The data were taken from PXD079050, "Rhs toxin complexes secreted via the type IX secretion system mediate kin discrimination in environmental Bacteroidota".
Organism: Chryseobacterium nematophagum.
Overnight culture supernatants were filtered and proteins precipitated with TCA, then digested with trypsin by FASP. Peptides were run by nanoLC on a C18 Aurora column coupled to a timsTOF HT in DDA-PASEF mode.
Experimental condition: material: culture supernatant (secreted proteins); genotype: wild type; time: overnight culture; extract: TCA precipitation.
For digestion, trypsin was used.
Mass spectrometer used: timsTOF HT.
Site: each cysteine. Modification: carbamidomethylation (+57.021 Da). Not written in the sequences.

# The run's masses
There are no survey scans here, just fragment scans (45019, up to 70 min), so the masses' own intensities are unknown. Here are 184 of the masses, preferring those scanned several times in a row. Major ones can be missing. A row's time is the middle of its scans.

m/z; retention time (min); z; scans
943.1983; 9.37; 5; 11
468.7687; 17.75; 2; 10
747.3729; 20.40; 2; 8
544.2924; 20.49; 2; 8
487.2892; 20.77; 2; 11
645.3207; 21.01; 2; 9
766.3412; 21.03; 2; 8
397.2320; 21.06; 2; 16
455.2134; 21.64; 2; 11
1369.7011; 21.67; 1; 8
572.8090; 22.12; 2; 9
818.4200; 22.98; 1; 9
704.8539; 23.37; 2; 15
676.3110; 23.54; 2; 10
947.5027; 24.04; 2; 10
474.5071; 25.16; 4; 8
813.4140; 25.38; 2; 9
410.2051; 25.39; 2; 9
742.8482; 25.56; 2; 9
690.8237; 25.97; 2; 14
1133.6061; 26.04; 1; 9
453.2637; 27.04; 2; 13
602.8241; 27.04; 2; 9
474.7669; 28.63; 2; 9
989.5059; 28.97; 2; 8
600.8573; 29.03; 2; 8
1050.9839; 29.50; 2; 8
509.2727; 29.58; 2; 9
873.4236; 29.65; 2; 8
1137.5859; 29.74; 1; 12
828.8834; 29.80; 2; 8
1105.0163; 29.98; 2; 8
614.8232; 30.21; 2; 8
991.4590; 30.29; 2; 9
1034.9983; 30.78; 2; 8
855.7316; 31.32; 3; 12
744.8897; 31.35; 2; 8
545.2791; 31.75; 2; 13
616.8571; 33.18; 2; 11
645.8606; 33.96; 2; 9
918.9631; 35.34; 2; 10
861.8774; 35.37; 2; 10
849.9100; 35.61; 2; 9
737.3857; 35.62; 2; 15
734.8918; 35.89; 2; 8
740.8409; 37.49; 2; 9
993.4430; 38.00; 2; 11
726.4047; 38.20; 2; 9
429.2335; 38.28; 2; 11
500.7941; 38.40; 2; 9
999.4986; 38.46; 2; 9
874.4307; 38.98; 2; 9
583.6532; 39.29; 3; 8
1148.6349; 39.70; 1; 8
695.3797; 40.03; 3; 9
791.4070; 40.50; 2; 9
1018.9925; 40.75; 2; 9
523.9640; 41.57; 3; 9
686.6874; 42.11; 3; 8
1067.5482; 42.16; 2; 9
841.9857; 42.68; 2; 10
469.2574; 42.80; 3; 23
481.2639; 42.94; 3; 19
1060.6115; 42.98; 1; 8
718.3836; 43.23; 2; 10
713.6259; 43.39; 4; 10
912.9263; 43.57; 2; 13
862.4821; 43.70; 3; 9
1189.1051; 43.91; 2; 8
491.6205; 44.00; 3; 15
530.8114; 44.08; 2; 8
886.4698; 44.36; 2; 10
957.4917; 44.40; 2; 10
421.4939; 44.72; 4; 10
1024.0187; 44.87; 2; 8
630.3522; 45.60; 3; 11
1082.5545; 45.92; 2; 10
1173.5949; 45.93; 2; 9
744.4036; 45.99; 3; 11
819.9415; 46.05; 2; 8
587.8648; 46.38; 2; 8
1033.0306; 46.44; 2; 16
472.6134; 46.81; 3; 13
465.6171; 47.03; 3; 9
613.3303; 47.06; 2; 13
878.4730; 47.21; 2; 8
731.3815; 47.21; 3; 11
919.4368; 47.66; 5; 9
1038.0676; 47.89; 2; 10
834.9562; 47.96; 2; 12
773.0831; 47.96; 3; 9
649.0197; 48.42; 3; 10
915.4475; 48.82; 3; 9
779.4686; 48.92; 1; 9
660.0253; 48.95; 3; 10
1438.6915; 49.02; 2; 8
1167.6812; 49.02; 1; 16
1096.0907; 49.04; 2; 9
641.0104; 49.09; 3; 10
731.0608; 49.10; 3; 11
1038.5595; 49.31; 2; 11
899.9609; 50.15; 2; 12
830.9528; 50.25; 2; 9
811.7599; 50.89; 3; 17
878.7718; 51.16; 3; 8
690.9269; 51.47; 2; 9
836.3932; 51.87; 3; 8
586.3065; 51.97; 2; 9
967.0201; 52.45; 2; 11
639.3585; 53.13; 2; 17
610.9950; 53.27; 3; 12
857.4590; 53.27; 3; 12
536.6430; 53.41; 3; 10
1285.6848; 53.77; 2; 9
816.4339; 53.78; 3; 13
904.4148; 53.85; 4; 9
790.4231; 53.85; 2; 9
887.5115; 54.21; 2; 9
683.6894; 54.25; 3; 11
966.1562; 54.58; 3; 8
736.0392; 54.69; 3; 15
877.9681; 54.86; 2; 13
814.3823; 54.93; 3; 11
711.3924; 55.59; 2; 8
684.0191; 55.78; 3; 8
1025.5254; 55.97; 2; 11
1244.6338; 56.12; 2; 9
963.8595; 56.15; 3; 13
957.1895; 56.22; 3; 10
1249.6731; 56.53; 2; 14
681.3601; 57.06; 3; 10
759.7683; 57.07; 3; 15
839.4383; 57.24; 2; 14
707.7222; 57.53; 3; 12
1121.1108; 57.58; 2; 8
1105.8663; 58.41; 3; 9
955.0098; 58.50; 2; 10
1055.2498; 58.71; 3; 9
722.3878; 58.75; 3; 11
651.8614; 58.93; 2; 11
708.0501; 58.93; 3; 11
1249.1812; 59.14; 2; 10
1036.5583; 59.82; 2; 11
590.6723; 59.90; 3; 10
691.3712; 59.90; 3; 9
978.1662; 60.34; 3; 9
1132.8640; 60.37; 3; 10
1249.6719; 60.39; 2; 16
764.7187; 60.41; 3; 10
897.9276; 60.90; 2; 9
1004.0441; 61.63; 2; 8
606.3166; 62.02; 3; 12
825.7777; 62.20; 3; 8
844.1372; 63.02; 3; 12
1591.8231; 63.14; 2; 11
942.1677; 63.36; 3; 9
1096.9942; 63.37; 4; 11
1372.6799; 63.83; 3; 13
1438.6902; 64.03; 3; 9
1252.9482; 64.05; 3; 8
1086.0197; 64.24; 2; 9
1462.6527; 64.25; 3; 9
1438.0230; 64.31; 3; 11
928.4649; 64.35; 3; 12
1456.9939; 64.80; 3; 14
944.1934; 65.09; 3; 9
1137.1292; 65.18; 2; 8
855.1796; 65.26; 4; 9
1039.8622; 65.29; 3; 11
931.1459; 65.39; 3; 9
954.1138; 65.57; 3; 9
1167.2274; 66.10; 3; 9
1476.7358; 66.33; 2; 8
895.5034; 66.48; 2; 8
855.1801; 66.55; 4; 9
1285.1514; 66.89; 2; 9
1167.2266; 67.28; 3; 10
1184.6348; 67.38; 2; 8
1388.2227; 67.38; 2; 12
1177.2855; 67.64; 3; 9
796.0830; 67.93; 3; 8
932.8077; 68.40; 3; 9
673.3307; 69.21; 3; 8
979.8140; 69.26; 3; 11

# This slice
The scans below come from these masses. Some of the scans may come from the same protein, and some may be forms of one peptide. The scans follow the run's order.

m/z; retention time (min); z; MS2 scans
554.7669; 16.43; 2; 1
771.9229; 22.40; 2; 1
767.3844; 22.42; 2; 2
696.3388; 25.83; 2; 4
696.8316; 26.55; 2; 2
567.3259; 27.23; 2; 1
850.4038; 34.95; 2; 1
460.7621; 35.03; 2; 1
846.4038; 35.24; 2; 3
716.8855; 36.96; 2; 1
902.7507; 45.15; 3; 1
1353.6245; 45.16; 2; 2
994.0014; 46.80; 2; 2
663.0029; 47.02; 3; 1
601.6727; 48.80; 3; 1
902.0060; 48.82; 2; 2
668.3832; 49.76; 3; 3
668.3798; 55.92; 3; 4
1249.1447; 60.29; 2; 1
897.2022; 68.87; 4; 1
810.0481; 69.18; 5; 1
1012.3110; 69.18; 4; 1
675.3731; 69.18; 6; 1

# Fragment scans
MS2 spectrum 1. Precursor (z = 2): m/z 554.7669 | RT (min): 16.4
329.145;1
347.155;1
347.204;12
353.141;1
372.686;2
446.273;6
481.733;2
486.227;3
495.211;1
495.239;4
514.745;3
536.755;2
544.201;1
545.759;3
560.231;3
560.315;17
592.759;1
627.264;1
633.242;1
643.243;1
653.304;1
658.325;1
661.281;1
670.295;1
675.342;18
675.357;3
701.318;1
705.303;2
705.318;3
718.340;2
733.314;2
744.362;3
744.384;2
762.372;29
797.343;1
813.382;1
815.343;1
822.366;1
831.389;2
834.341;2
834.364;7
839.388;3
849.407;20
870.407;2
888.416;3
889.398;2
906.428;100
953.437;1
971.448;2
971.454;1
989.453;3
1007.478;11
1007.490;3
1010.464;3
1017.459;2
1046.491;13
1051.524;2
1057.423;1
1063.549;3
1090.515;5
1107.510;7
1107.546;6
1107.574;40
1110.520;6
Proposed peptide: TTGSSN(deam)NVATR
Estimated confidence: 0.98
Protein: T9SS C-terminal target domain-containing protein (D1632_10965, A0A3M7LF37)
Fragment annotation: {"y3": 347.204, "y4": 446.273, "y5": 560.315, "y6": 675.342, "y7": 762.372, "y8": 849.407, "y9": 906.428, "y10": 1007.478, "b4": 347.155, "y7-H2O": 744.362, "y7-H2O++": 372.686, "y8-H2O": 831.389, "y9-H2O": 888.416, "y9-NH3": 889.398, "y10-H2O++": 495.239, "b4-H2O": 329.145, "precursor-H2O++": 545.759}

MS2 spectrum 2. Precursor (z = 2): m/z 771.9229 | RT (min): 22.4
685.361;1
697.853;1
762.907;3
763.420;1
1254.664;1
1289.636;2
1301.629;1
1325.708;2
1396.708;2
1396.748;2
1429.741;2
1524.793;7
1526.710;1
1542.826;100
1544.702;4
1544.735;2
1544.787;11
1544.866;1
Proposed peptide: SLYRHQIIQ(deam)NAAK
Estimated confidence: 0.15
Also possible: SLYRHQ(deam)IIQNAAK - 0.15; SLYRHQIIQN(deam)AAK - 0.10
The doubt is over which residue is modified.
Protein: Uncharacterized protein (D1632_00145, A0A3M7LEV2), if the peptide is right
Fragment annotation (first sequence): {"b10": 1254.664, "b11": 1325.708, "b12": 1396.748, "precursor-H2O++": 762.907, "precursor-NH3++": 763.420}

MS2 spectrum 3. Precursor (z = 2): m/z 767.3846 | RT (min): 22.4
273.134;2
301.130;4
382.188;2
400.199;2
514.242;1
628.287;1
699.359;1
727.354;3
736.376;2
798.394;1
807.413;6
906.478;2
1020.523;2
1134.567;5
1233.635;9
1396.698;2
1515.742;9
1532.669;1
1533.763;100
Proposed peptide: HYVNNVAYQNGVR
Estimated confidence: 0.99
Protein: T9SS C-terminal target domain-containing protein (D1632_10965, A0A3M7LF37)
Fragment annotation: {"y6": 736.376, "y7": 807.413, "y8": 906.478, "y9": 1020.523, "y10": 1134.567, "y11": 1233.635, "y12": 1396.698, "b2": 301.130, "b3": 400.199, "b4": 514.242, "b5": 628.287, "b6": 727.354, "b7": 798.394, "b3-H2O": 382.188, "a2": 273.134, "a6": 699.359, "precursor": 1533.763}

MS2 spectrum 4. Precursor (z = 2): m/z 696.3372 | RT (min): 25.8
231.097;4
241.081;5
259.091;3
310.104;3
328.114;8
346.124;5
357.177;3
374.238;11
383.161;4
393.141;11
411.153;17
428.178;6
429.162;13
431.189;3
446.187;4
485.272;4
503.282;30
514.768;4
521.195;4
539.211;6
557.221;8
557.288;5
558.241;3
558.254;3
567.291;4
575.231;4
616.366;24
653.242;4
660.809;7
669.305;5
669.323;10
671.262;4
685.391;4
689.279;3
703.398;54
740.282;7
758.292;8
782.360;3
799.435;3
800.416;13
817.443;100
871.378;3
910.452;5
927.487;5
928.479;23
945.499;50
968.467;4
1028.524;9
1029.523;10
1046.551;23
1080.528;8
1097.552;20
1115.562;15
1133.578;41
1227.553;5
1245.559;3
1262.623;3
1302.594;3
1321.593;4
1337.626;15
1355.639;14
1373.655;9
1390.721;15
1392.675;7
Proposed peptide: EESTQNSLENIK
Estimated confidence: 0.99
Protein: T9SS C-terminal target domain-containing protein (D1632_10965, A0A3M7LF37)
Fragment annotation: {"y3": 374.238, "y4": 503.282, "y5": 616.366, "y6": 703.398, "y7": 817.443, "y8": 945.499, "y9": 1046.551, "y10": 1133.578, "y10++": 567.291, "y11": 1262.623, "b2": 259.091, "b3": 346.124, "b5": 575.231, "b6": 689.279, "b11": 1245.559, "y4-H2O": 485.272, "y6-H2O": 685.391, "y7-H2O": 799.435, "y7-NH3": 800.416, "y8-H2O": 927.487, "y8-NH3": 928.479, "y9-NH3": 1029.523, "y9-H2O++": 514.768, "y10-H2O": 1115.562, "b2-H2O": 241.081, "b3-H2O": 328.114, "b4-H2O": 429.162, "b5-H2O": 557.221, "b6-H2O": 671.262, "b7-H2O": 758.292, "b8-H2O": 871.378, "b11-H2O": 1227.553, "a2": 231.097, "LEN internal": 357.177, "STQN internal": 431.189, "ESTQ internal": 446.187}

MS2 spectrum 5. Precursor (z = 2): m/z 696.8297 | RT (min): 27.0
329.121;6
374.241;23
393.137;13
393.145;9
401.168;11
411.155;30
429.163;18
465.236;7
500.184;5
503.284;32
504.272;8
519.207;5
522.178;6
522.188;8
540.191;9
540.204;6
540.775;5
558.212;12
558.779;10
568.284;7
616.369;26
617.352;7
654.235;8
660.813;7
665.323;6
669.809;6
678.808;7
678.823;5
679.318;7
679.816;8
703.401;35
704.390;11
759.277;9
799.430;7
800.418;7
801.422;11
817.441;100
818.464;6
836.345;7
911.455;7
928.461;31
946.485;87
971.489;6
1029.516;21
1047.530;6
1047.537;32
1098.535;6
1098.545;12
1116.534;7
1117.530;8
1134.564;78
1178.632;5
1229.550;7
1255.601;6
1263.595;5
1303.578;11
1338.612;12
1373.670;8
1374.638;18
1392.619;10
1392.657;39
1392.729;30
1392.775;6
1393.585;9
Compared with scan 4, the neutral mass is about 0.98 Da heavier. The peaks in common include scan 4's y3, y4, y5, y6 and y7. Moved by the same mass: scan 4's y8 to 946.485, y9 to 1047.530, y10 to 1134.564, y11 to 1263.595.
Proposed peptide: EESTQ(deam)NSLENIK
Estimated confidence: 0.99
Protein: T9SS C-terminal target domain-containing protein (D1632_10965, A0A3M7LF37)
Fragment annotation: {"y3": 374.241, "y4": 503.284, "y5": 616.369, "y6": 703.401, "y7": 817.441, "y8": 946.485, "y9": 1047.530, "y10": 1134.564, "y11": 1263.595, "y7-H2O": 799.430, "y7-NH3": 800.418, "y8-H2O": 928.461, "y8-NH3++": 465.236, "y9-H2O": 1029.516, "y10-NH3": 1117.530, "y10-H2O++": 558.779, "b4-H2O": 429.163, "b5-H2O": 558.212, "b7-H2O": 759.277, "precursor": 1392.657}

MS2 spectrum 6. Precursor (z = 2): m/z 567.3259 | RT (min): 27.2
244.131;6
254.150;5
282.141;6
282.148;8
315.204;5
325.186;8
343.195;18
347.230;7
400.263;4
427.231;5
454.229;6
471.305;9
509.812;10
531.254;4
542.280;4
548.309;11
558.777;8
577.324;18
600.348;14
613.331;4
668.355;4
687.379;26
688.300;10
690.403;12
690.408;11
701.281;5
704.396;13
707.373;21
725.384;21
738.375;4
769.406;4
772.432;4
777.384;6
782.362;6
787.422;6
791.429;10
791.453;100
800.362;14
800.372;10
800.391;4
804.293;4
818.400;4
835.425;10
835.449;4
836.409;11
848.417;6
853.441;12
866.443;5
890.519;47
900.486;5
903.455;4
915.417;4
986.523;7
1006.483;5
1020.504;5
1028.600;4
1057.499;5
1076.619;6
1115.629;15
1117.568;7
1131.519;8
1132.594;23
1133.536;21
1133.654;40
Proposed peptide: DKVTITELSK
Estimated confidence: 0.99
Protein: Uncharacterized protein (D1632_00145, A0A3M7LEV2)
Fragment annotation: {"y3": 347.230, "y5": 577.324, "y6": 690.403, "y7": 791.453, "y8": 890.519, "y9++": 509.812, "b2": 244.131, "b3": 343.195, "b7": 787.422, "b3-H2O": 325.186, "b7-H2O": 769.406, "a3": 315.204}

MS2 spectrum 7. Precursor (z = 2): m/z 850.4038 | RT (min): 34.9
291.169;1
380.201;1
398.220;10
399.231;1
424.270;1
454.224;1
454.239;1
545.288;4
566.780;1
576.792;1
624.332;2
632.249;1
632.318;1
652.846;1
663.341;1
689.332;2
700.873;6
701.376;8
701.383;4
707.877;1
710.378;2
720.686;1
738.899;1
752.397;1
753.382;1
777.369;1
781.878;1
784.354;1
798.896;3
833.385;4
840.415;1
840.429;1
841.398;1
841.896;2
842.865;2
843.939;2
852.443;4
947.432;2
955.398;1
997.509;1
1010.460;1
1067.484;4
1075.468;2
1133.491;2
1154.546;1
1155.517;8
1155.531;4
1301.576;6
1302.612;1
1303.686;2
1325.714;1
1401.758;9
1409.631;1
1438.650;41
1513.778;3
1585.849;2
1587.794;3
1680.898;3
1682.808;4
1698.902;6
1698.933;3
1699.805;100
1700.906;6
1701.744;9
Proposed peptide: FIHFSGEEQ(deam)GLYGSK
Estimated confidence: 0.85
Protein: T9SS C-terminal target domain-containing protein (D1632_10965, A0A3M7LF37)
Fragment annotation: {"y3": 291.169, "y4": 454.224, "y6": 624.332, "y7": 753.382, "y11": 1155.517, "b3": 398.220, "b4": 545.288, "b5": 632.318, "b6": 689.332, "b8": 947.432, "b10": 1133.491, "b12": 1409.631, "b3-H2O": 380.201, "precursor-H2O++": 841.398, "precursor-NH3++": 841.896, "precursor": 1699.805}

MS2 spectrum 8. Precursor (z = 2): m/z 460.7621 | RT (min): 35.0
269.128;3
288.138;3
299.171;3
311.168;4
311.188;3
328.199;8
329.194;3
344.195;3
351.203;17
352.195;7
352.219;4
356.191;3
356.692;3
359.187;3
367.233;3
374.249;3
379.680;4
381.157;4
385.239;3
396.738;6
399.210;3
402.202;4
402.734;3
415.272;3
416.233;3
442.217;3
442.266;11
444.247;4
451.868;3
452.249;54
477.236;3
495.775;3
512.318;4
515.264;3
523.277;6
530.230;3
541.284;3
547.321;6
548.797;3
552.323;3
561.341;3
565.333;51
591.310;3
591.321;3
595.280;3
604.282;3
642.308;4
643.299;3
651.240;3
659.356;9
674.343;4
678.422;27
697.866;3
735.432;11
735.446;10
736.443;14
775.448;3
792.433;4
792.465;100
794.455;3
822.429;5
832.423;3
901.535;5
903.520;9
Proposed peptide: GAGGLITFGK
Estimated confidence: 0.99
Protein: Uncharacterized protein (D1632_00145, A0A3M7LEV2)
Fragment annotation: {"y3": 351.203, "y4": 452.249, "y5": 565.333, "y6": 678.422, "y7": 735.446, "y8": 792.465, "y8++": 396.738, "b5": 356.191, "y5-H2O": 547.321, "y8-NH3": 775.448, "b7-H2O": 552.323, "a5": 328.199, "AGGL internal": 299.171}

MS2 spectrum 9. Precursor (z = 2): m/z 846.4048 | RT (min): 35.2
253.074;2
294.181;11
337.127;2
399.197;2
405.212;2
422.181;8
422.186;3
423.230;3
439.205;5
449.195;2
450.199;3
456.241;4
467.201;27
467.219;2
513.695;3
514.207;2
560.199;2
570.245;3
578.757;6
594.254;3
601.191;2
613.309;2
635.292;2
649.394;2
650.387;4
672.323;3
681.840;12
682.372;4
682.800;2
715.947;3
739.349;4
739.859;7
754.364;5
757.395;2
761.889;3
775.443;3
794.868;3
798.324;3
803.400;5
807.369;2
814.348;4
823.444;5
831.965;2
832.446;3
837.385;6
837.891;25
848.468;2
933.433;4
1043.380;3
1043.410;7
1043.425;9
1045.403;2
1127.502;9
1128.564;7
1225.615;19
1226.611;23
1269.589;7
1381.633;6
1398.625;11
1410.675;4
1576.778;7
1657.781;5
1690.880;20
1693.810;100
Proposed peptide: NTNHPSYNDIIEFK
Estimated confidence: 0.99
Protein: Uncharacterized protein (D1632_00145, A0A3M7LEV2)
Fragment annotation: {"y2": 294.181, "y3": 423.230, "y5": 649.394, "y9": 1128.564, "y10": 1225.615, "y10++": 613.309, "y11++": 681.840, "b4": 467.201, "b7": 814.348, "b9": 1043.410, "b10++": 578.757, "b11": 1269.589, "b11++": 635.292, "b12": 1398.625, "y3-H2O": 405.212, "b4-H2O": 449.195, "b9-NH3++": 513.695, "b10-NH3++": 570.245, "a4": 439.205, "precursor-NH3++": 837.891, "y10 isotope": 1226.611}

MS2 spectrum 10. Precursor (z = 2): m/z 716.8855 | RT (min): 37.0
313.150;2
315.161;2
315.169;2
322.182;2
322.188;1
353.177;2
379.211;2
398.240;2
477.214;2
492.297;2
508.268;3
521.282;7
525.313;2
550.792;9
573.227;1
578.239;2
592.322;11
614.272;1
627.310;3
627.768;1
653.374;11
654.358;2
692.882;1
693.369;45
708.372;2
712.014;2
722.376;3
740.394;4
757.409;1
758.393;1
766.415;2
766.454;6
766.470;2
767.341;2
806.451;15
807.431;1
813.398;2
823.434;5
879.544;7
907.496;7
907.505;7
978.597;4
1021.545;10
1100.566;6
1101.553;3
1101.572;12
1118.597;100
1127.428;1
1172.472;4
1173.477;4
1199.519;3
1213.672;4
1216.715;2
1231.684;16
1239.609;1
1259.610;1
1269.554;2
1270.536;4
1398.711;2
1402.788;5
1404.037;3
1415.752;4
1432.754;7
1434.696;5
Proposed peptide: SNLPNTITAAQFR
Estimated confidence: 0.99
Protein: Uncharacterized protein (D1632_00145, A0A3M7LEV2)
Fragment annotation: {"y2": 322.188, "y4": 521.282, "y5": 592.322, "y6": 693.369, "y7": 806.451, "y8": 907.496, "y9": 1021.545, "y10": 1118.597, "y11": 1231.684, "b3": 315.169, "b6": 627.310, "b7": 740.394, "y10-NH3": 1101.572, "y10-H2O++": 550.792, "y11-H2O": 1213.672, "b7-H2O": 722.376, "b8-H2O": 823.434, "precursor-NH3++": 708.372, "precursor": 1432.754, "PNT internal": 313.150}

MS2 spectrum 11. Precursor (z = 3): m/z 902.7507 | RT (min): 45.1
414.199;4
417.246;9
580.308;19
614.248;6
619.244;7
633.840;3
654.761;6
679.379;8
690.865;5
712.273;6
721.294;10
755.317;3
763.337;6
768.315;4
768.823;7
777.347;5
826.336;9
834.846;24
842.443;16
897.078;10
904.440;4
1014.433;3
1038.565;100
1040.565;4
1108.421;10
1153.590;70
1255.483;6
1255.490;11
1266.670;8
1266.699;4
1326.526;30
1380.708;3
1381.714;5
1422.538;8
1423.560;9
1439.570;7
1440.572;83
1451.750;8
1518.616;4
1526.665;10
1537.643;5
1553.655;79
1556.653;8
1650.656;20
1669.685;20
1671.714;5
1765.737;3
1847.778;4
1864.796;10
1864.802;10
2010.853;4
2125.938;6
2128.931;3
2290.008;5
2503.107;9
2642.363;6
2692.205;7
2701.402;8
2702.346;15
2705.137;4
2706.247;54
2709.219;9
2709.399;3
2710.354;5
Proposed peptide: SYNEHSSSDTFANIDPVYVYNVGK
Estimated confidence: 0.99
Protein: T9SS C-terminal target domain-containing protein (D1632_10965, A0A3M7LF37)
Fragment annotation: {"y4": 417.246, "y5": 580.308, "y6": 679.379, "y7": 842.443, "y9": 1038.565, "y10": 1153.590, "y11": 1266.670, "y11++": 633.840, "y12": 1380.708, "y12++": 690.865, "y13": 1451.750, "b10": 1108.421, "b11": 1255.483, "b12": 1326.526, "b13": 1440.572, "b14": 1553.655, "b15++": 834.846, "b16": 1765.737, "b17": 1864.796, "b18++": 1014.433, "b20": 2290.008, "b22": 2503.107, "b11-H2O++": 619.244, "b12-H2O++": 654.761, "b13-H2O": 1422.538, "b13-NH3": 1423.560, "b13-NH3++": 712.273, "b14-H2O++": 768.315, "b14-NH3++": 768.823, "b15-H2O": 1650.656, "b15-NH3++": 826.336, "b17-NH3": 1847.778, "b18-NH3": 2010.853, "precursor-NH3+++": 897.078, "precursor": 2706.247, "ANID internal": 414.199, "y12 isotope": 1381.714}

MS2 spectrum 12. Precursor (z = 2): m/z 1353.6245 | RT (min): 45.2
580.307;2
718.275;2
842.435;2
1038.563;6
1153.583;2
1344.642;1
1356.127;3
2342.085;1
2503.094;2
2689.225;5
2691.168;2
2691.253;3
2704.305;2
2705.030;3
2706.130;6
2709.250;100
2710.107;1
Same neutral mass as scan 11, in a different charge state and at about the same time. Shared peaks include that scan's b22, y5, y7, y9 and y10.
Proposed peptide: SYNEHSSSDTFANIDPVYVYNVGK
Estimated confidence: 0.90
Protein: T9SS C-terminal target domain-containing protein (D1632_10965, A0A3M7LF37)
Fragment annotation: {"y5": 580.307, "y7": 842.435, "y9": 1038.563, "y10": 1153.583, "y21": 2342.085, "b6": 718.275, "b22": 2503.094}

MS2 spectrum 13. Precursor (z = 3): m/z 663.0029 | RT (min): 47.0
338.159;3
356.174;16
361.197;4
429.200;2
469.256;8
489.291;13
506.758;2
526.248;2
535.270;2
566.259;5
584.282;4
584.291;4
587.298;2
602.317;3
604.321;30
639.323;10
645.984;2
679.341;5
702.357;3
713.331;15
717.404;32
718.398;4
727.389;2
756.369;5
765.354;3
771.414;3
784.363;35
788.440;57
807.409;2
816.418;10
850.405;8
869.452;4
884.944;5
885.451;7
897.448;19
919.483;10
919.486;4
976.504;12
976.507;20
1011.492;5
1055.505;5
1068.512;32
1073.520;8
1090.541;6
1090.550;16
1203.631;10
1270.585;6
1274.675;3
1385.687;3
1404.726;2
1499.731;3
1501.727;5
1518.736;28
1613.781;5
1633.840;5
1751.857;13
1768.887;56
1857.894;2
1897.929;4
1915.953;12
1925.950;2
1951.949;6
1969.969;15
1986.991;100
Proposed peptide: AFHIDEALNGMAIDKWR
Estimated confidence: 0.99
Protein: Uncharacterized protein (D1632_00145, A0A3M7LEV2)
Fragment annotation: {"y2": 361.197, "y3": 489.291, "y4": 604.321, "y5": 717.404, "y6": 788.440, "y7": 919.483, "y8": 976.504, "y9": 1090.550, "y10": 1203.631, "y10++": 602.317, "y11": 1274.675, "y12++": 702.357, "y13": 1518.736, "y14++": 816.418, "y15": 1768.887, "y15++": 884.944, "y16": 1915.953, "y16+++": 639.323, "b3": 356.174, "b4": 469.256, "b5": 584.282, "b6": 713.331, "b7": 784.363, "b8": 897.448, "b9": 1011.492, "b10": 1068.512, "b12": 1270.585, "y4-NH3": 587.298, "y6-NH3": 771.414, "y9-NH3": 1073.520, "y12-H2O": 1385.687, "y13-NH3": 1501.727, "y14-H2O++": 807.409, "y15-NH3": 1751.857, "y16-H2O": 1897.929, "b3-H2O": 338.159, "b10-NH3++": 526.248, "a7": 756.369, "a8": 869.452, "precursor": 1986.991, "IDEA internal": 429.200, "y15++ isotope": 885.451}

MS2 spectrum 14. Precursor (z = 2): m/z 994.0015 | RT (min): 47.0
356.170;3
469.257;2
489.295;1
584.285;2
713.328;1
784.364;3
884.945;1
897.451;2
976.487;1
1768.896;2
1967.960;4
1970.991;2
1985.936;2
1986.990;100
Same neutral mass as scan 13, at another charge and at about the same time. Recurring here: scan 13's b4, b5, b6, b7, b8, y3, y15 and y15++.
Proposed peptide: AFHIDEALNGMAIDKWR
Estimated confidence: 0.90
Protein: Uncharacterized protein (D1632_00145, A0A3M7LEV2)
Fragment annotation: {"y3": 489.295, "y15": 1768.896, "y15++": 884.945, "b3": 356.170, "b4": 469.257, "b5": 584.285, "b6": 713.328, "b7": 784.364, "b8": 897.451, "precursor": 1986.990}

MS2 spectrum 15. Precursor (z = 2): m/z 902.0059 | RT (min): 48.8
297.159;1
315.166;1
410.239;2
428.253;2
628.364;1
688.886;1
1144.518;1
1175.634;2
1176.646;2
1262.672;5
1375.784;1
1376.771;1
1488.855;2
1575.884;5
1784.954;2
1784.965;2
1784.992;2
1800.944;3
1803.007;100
Proposed peptide: NISLLSPEKIQEYIR
Estimated confidence: 0.90
Protein: Uncharacterized protein (D1632_00145, A0A3M7LEV2)
Fragment annotation: {"y9": 1175.634, "y10": 1262.672, "y11": 1375.784, "y12": 1488.855, "y13": 1575.884, "b3": 315.166, "b4": 428.253, "b6": 628.364, "b3-H2O": 297.159, "b4-H2O": 410.239, "precursor": 1803.007, "y9 isotope": 1176.646}

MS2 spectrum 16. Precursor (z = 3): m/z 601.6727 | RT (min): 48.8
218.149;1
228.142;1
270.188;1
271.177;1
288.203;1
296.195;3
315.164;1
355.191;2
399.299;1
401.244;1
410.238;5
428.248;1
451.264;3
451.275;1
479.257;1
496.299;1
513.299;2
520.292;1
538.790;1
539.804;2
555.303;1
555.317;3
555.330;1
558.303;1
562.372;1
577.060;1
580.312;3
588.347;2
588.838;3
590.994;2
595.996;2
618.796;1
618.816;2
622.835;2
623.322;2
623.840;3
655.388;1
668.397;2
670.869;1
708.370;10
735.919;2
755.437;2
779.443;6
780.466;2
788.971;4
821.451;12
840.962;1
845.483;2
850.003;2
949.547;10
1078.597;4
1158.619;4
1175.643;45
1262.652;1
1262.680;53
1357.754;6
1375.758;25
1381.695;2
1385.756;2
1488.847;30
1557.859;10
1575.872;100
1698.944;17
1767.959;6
Same neutral mass as scan 15, in a different charge state and at about the same time. The peaks in common include scan 15's b3, b4, y9, y10, y11, y12 and y13.
Proposed peptide: NISLLSPEKIQEYIR
Estimated confidence: 0.99
Protein: Uncharacterized protein (D1632_00145, A0A3M7LEV2)
Fragment annotation: {"y2": 288.203, "y3": 451.264, "y4": 580.312, "y5": 708.370, "y6": 821.451, "y7": 949.547, "y8": 1078.597, "y8++": 539.804, "y9": 1175.643, "y10": 1262.680, "y11": 1375.758, "y12": 1488.847, "y13": 1575.872, "b3": 315.164, "b4": 428.248, "y2-NH3": 271.177, "y9-NH3": 1158.619, "y10-H2O++": 622.835, "y10-NH3++": 623.322, "y11-H2O": 1357.754, "y12-H2O++": 735.919, "y13-H2O": 1557.859, "y13-H2O++": 779.443, "b4-H2O": 410.238, "precursor-NH3+++": 595.996}

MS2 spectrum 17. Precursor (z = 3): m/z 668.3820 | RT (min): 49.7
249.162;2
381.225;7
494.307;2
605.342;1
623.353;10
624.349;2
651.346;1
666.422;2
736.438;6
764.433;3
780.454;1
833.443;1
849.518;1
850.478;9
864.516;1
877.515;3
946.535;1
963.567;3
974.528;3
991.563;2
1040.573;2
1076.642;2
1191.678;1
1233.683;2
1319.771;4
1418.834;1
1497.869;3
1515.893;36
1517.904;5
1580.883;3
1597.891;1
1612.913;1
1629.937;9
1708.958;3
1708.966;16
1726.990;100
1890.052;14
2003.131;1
Proposed peptide: IYPNPVKDLLNIELPHK
Estimated confidence: 0.99
Protein: T9SS C-terminal target domain-containing protein (D1632_10965, A0A3M7LF37)
Fragment annotation: {"y3": 381.225, "y4": 494.307, "y5": 623.353, "y6": 736.438, "y7": 850.478, "y8": 963.567, "y9": 1076.642, "y10": 1191.678, "y11": 1319.771, "y12": 1418.834, "y13": 1515.893, "y14": 1629.937, "y15": 1726.990, "y16": 1890.052, "b9": 1040.573, "y5-H2O": 605.342, "y8-NH3": 946.535, "y13-H2O": 1497.869, "y14-NH3": 1612.913, "y15-H2O": 1708.966, "a2": 249.162, "precursor": 2003.131, "PNPVKD internal": 651.346, "PVKDLL internal": 666.422}

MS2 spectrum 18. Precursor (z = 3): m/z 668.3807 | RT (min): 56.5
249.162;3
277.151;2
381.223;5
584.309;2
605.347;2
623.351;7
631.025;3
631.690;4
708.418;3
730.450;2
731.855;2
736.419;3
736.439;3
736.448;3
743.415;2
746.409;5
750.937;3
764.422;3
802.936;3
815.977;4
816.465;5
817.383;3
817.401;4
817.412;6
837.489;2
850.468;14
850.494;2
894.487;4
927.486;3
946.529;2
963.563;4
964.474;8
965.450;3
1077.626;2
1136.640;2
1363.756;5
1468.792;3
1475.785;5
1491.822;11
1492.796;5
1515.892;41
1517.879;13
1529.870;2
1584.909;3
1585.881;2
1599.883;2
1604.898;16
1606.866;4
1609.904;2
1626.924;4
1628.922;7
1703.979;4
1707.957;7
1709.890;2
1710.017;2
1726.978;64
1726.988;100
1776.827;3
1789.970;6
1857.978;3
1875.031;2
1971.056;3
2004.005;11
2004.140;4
The same precursor as scan 17, but 7 min later. The peaks in common include that scan's y3, y5, y6, y7, y8, y13 and y15.
Proposed peptide: IYPNPVKDLLNIELPHK
Estimated confidence: 0.99
Protein: T9SS C-terminal target domain-containing protein (D1632_10965, A0A3M7LF37)
Fragment annotation: {"y3": 381.223, "y5": 623.351, "y6": 736.439, "y7": 850.468, "y8": 963.563, "y13": 1515.892, "y15": 1726.988, "b2": 277.151, "b8": 927.486, "y5-H2O": 605.347, "y8-NH3": 946.529, "b10-NH3": 1136.640, "b12-NH3": 1363.756, "b13-H2O": 1491.822, "b13-NH3": 1492.796, "b13-H2O++": 746.409, "b14-H2O": 1604.898, "a2": 249.162}

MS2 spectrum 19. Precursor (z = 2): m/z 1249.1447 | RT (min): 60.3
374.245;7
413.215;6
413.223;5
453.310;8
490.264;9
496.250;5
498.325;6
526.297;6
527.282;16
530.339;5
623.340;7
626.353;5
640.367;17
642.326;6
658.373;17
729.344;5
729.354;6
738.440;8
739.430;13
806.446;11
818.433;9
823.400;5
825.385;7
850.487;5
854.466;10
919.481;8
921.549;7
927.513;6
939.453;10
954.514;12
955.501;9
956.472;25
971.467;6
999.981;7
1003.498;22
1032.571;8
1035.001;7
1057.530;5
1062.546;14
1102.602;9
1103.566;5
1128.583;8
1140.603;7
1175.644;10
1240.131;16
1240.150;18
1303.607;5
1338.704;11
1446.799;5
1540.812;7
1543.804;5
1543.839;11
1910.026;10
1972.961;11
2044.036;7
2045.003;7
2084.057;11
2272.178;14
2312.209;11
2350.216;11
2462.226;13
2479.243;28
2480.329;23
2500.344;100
Proposed peptide: ANQVTQSNITTYLQQFQ(deam)NLGVK picked at isotope +1
Estimated confidence: 0.90
Protein: T9SS C-terminal target domain-containing protein (D1632_10965, A0A3M7LF37)
Fragment annotation: {"y5": 530.339, "y7": 806.446, "y9": 1062.546, "y10": 1175.644, "y11": 1338.704, "y13": 1540.812, "y18": 2084.057, "b4": 413.215, "b6": 642.326, "b7": 729.354, "b9": 956.472, "b10": 1057.530, "y14-H2O++": 818.433, "y16-NH3++": 919.481, "b5-H2O": 496.250, "b8-H2O": 825.385, "b9-NH3": 939.453, "b12-H2O": 1303.607, "precursor-NH3++": 1240.131}

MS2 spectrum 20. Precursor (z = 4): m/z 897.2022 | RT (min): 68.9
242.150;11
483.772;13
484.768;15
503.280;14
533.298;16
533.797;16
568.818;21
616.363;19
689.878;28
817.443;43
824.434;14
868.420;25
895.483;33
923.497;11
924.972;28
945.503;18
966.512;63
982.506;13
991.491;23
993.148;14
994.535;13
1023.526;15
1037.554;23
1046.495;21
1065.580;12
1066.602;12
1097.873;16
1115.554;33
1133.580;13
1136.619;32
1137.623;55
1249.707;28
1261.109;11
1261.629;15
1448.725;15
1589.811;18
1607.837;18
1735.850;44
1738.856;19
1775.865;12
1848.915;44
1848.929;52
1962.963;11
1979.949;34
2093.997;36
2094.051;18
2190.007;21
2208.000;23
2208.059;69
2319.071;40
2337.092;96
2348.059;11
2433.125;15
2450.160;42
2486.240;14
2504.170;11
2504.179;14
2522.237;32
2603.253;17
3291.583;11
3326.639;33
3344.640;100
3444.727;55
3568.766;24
Compared with scan 4, the neutral mass is about 2194.12 Da heavier. Recurring here: that scan's y4, y5, y7, y8 and y10.
Proposed peptide: AAVGALQHFAVALENNMLDTKEESTQNSLENIK
Estimated confidence: 0.99
Protein: T9SS C-terminal target domain-containing protein (D1632_10965, A0A3M7LF37)
Fragment annotation: {"y4": 503.280, "y5": 616.363, "y7": 817.443, "y8": 945.503, "y10": 1133.580, "y15": 1735.850, "y15++": 868.420, "y16": 1848.915, "y16++": 924.972, "y17": 1979.949, "y18": 2093.997, "y19": 2208.059, "y20": 2337.092, "y21": 2450.160, "y22++": 1261.109, "y30": 3344.640, "y30+++": 1115.554, "b3": 242.150, "b9": 895.483, "b10": 966.512, "b11": 1065.580, "b11++": 533.298, "b12": 1136.619, "b12++": 568.818, "b13": 1249.707, "b14++": 689.878, "b31": 3326.639, "y17-NH3": 1962.963, "y19-H2O": 2190.007, "y20-H2O": 2319.071, "y21-NH3": 2433.125, "y22-NH3": 2504.179, "y23-NH3": 2603.253, "b16-NH3": 1589.811, "b24-H2O": 2522.237, "b24-H2O++": 1261.629, "b11++ isotope": 533.797}

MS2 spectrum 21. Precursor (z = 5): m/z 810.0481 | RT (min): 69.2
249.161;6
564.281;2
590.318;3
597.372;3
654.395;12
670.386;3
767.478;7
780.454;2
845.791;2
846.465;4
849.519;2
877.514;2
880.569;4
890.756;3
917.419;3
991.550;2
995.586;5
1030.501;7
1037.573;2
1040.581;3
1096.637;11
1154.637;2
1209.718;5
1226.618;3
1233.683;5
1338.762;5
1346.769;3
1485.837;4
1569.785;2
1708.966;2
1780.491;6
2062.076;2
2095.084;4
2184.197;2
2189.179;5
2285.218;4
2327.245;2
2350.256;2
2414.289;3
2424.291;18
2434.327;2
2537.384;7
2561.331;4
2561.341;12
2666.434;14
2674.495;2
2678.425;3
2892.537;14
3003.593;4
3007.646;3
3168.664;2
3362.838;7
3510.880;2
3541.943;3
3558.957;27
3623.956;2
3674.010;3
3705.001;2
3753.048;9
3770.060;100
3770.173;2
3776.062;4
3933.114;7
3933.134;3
Relative to scan 17, this peptide measures about 2043.08 Da heavier. The peaks in common include that scan's b9. Moved by the same mass: that scan's y3 to 2424.291 (y21 here), y4 to 2537.384 (y22 here), y5 to 2666.434 (y23 here), y11 to 3362.838 (y29 here), y13 to 3558.957 (y31 here).
Proposed peptide: IYPNPVKDLLNIELPHKVNDFTFEITDLLGHSLIK
Estimated confidence: 0.99
Protein: T9SS C-terminal target domain-containing protein (D1632_10965, A0A3M7LF37)
Fragment annotation: {"y5": 597.372, "y6": 654.395, "y7": 767.478, "y8": 880.569, "y9": 995.586, "y10": 1096.637, "y11": 1209.718, "y12": 1338.762, "y13": 1485.837, "y18": 2062.076, "y20": 2327.245, "y21": 2424.291, "y22": 2537.384, "y22+++": 846.465, "y23": 2666.434, "y29": 3362.838, "y30+++": 1154.637, "y31": 3558.957, "y33": 3770.060, "y34": 3933.114, "b9": 1040.581, "y31-NH3": 3541.943, "y33-NH3": 3753.048, "a2": 249.161}

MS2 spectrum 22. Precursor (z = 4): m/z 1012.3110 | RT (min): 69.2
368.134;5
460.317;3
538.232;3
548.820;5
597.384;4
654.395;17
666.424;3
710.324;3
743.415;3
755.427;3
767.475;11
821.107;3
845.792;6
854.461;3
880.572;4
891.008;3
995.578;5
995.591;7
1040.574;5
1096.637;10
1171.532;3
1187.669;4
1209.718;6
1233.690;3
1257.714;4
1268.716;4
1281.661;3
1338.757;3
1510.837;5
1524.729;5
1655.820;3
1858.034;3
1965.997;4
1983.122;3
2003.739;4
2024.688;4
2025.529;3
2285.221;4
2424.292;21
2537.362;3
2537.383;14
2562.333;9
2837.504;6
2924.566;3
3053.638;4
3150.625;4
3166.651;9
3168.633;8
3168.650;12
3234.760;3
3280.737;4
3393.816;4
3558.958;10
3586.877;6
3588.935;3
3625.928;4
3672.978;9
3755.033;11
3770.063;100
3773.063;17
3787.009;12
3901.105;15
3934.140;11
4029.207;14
Same neutral mass as scan 21, in a different charge state and at about the same time. The peaks in common include that scan's y9, y10, y11, y12, y21, y22, y31 and y33.
Proposed peptide: IYPNPVKDLLNIELPHKVNDFTFEITDLLGHSLIK
Estimated confidence: 0.99
Protein: T9SS C-terminal target domain-containing protein (D1632_10965, A0A3M7LF37)
Fragment annotation: {"y4": 460.317, "y6": 654.395, "y7": 767.475, "y8": 880.572, "y9": 995.591, "y10": 1096.637, "y10++": 548.820, "y11": 1209.718, "y12": 1338.757, "y13++": 743.415, "y21": 2424.292, "y22": 2537.383, "y28": 3234.760, "y31": 3558.958, "y32": 3672.978, "y33": 3770.063, "b9": 1040.574, "b13++": 755.427, "b22+++": 854.461, "b24": 2837.504, "b27": 3166.651, "b31": 3586.877, "b33": 3787.009}

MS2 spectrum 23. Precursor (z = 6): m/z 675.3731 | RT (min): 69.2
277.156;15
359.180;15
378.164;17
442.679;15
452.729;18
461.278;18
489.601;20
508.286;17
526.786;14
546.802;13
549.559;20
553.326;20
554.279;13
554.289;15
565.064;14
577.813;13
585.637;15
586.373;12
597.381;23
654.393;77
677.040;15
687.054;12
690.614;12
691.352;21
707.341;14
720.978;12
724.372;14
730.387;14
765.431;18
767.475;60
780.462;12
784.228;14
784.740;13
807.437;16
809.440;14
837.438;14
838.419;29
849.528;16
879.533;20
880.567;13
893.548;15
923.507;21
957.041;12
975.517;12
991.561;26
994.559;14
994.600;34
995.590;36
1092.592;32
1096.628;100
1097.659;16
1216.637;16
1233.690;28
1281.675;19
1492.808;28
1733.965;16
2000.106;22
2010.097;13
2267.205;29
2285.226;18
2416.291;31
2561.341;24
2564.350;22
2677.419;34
Proposed peptide: IYPNPVKDLLN(deam)IELPHKVNDFTFEITDLLGHSLIK
Estimated confidence: 0.35
Also possible: IYPN(deam)PVKDLLNIELPHKVNDFTFEITDLLGHSLIK - 0.25; IYPNPVKDLLNIELPHKVNDFTFEITDLLGHSLIK picked at isotope +1 - 0.15; IYPNPVKDLLNIELPHKVN(deam)DFTFEITDLLGHSLIK - 0.10
Either deamidation, or the instrument picked a heavier isotope.
Protein: T9SS C-terminal target domain-containing protein (D1632_10965, A0A3M7LF37)
Fragment annotation (first sequence): {"y5": 597.381, "y6": 654.393, "y7": 767.475, "y8": 880.567, "y9": 995.590, "y10": 1096.628, "y15": 1733.965, "b2": 277.156, "b22++": 1281.675, "b13-H2O": 1492.808, "TFE internal": 378.164, "PHKVND internal": 691.352}

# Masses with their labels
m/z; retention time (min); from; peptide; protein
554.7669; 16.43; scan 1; TTGSSN(deam)NVATR; T9SS C-terminal target domain-containing protein (A0A3M7LF37)
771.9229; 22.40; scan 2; SLYRHQIIQ(deam)NAAK (only a guess); Uncharacterized protein (A0A3M7LEV2), if the peptide is right
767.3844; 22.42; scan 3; HYVNNVAYQNGVR; T9SS C-terminal target domain-containing protein (A0A3M7LF37)
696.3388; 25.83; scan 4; EESTQNSLENIK; T9SS C-terminal target domain-containing protein (A0A3M7LF37)
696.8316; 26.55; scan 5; EESTQ(deam)NSLENIK; T9SS C-terminal target domain-containing protein (A0A3M7LF37)
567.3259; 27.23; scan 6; DKVTITELSK; Uncharacterized protein (A0A3M7LEV2)
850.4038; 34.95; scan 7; FIHFSGEEQ(deam)GLYGSK; T9SS C-terminal target domain-containing protein (A0A3M7LF37)
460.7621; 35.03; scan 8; GAGGLITFGK; Uncharacterized protein (A0A3M7LEV2)
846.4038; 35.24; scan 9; NTNHPSYNDIIEFK; Uncharacterized protein (A0A3M7LEV2)
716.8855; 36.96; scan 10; SNLPNTITAAQFR; Uncharacterized protein (A0A3M7LEV2)
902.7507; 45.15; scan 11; SYNEHSSSDTFANIDPVYVYNVGK; T9SS C-terminal target domain-containing protein (A0A3M7LF37)
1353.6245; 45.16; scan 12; SYNEHSSSDTFANIDPVYVYNVGK; T9SS C-terminal target domain-containing protein (A0A3M7LF37)
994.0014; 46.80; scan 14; AFHIDEALNGMAIDKWR; Uncharacterized protein (A0A3M7LEV2)
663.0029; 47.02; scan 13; AFHIDEALNGMAIDKWR; Uncharacterized protein (A0A3M7LEV2)
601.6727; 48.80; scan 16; NISLLSPEKIQEYIR; Uncharacterized protein (A0A3M7LEV2)
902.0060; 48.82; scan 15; NISLLSPEKIQEYIR; Uncharacterized protein (A0A3M7LEV2)
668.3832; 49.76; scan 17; IYPNPVKDLLNIELPHK; T9SS C-terminal target domain-containing protein (A0A3M7LF37)
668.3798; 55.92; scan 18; IYPNPVKDLLNIELPHK; T9SS C-terminal target domain-containing protein (A0A3M7LF37)
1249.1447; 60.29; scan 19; ANQVTQSNITTYLQQFQ(deam)NLGVK picked at isotope +1; T9SS C-terminal target domain-containing protein (A0A3M7LF37)
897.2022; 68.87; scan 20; AAVGALQHFAVALENNMLDTKEESTQNSLENIK; T9SS C-terminal target domain-containing protein (A0A3M7LF37)
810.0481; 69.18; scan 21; IYPNPVKDLLNIELPHKVNDFTFEITDLLGHSLIK; T9SS C-terminal target domain-containing protein (A0A3M7LF37)
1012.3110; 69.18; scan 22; IYPNPVKDLLNIELPHKVNDFTFEITDLLGHSLIK; T9SS C-terminal target domain-containing protein (A0A3M7LF37)
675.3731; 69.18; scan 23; IYPNPVKDLLN(deam)IELPHKVNDFTFEITDLLGHSLIK (uncertain); T9SS C-terminal target domain-containing protein (A0A3M7LF37)

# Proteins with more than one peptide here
- Scans 1, 3, 4, 5, 7, 11, 12, 17, 18, 19, 20, 21, 22 and 23: 9 peptides of T9SS C-terminal target domain-containing protein (D1632_10965, A0A3M7LF37). These scans cover residues 31-63, 151-178 and 266-357 of its 393 residues.
- Scans 6, 8, 9, 10, 13, 14, 15 and 16: 6 peptides of Uncharacterized protein (D1632_00145, A0A3M7LEV2). These scans cover residues 153-162, 345-357, 371-385, 551-560 and 600-630 of its 674 residues. Scan 2 may belong here too.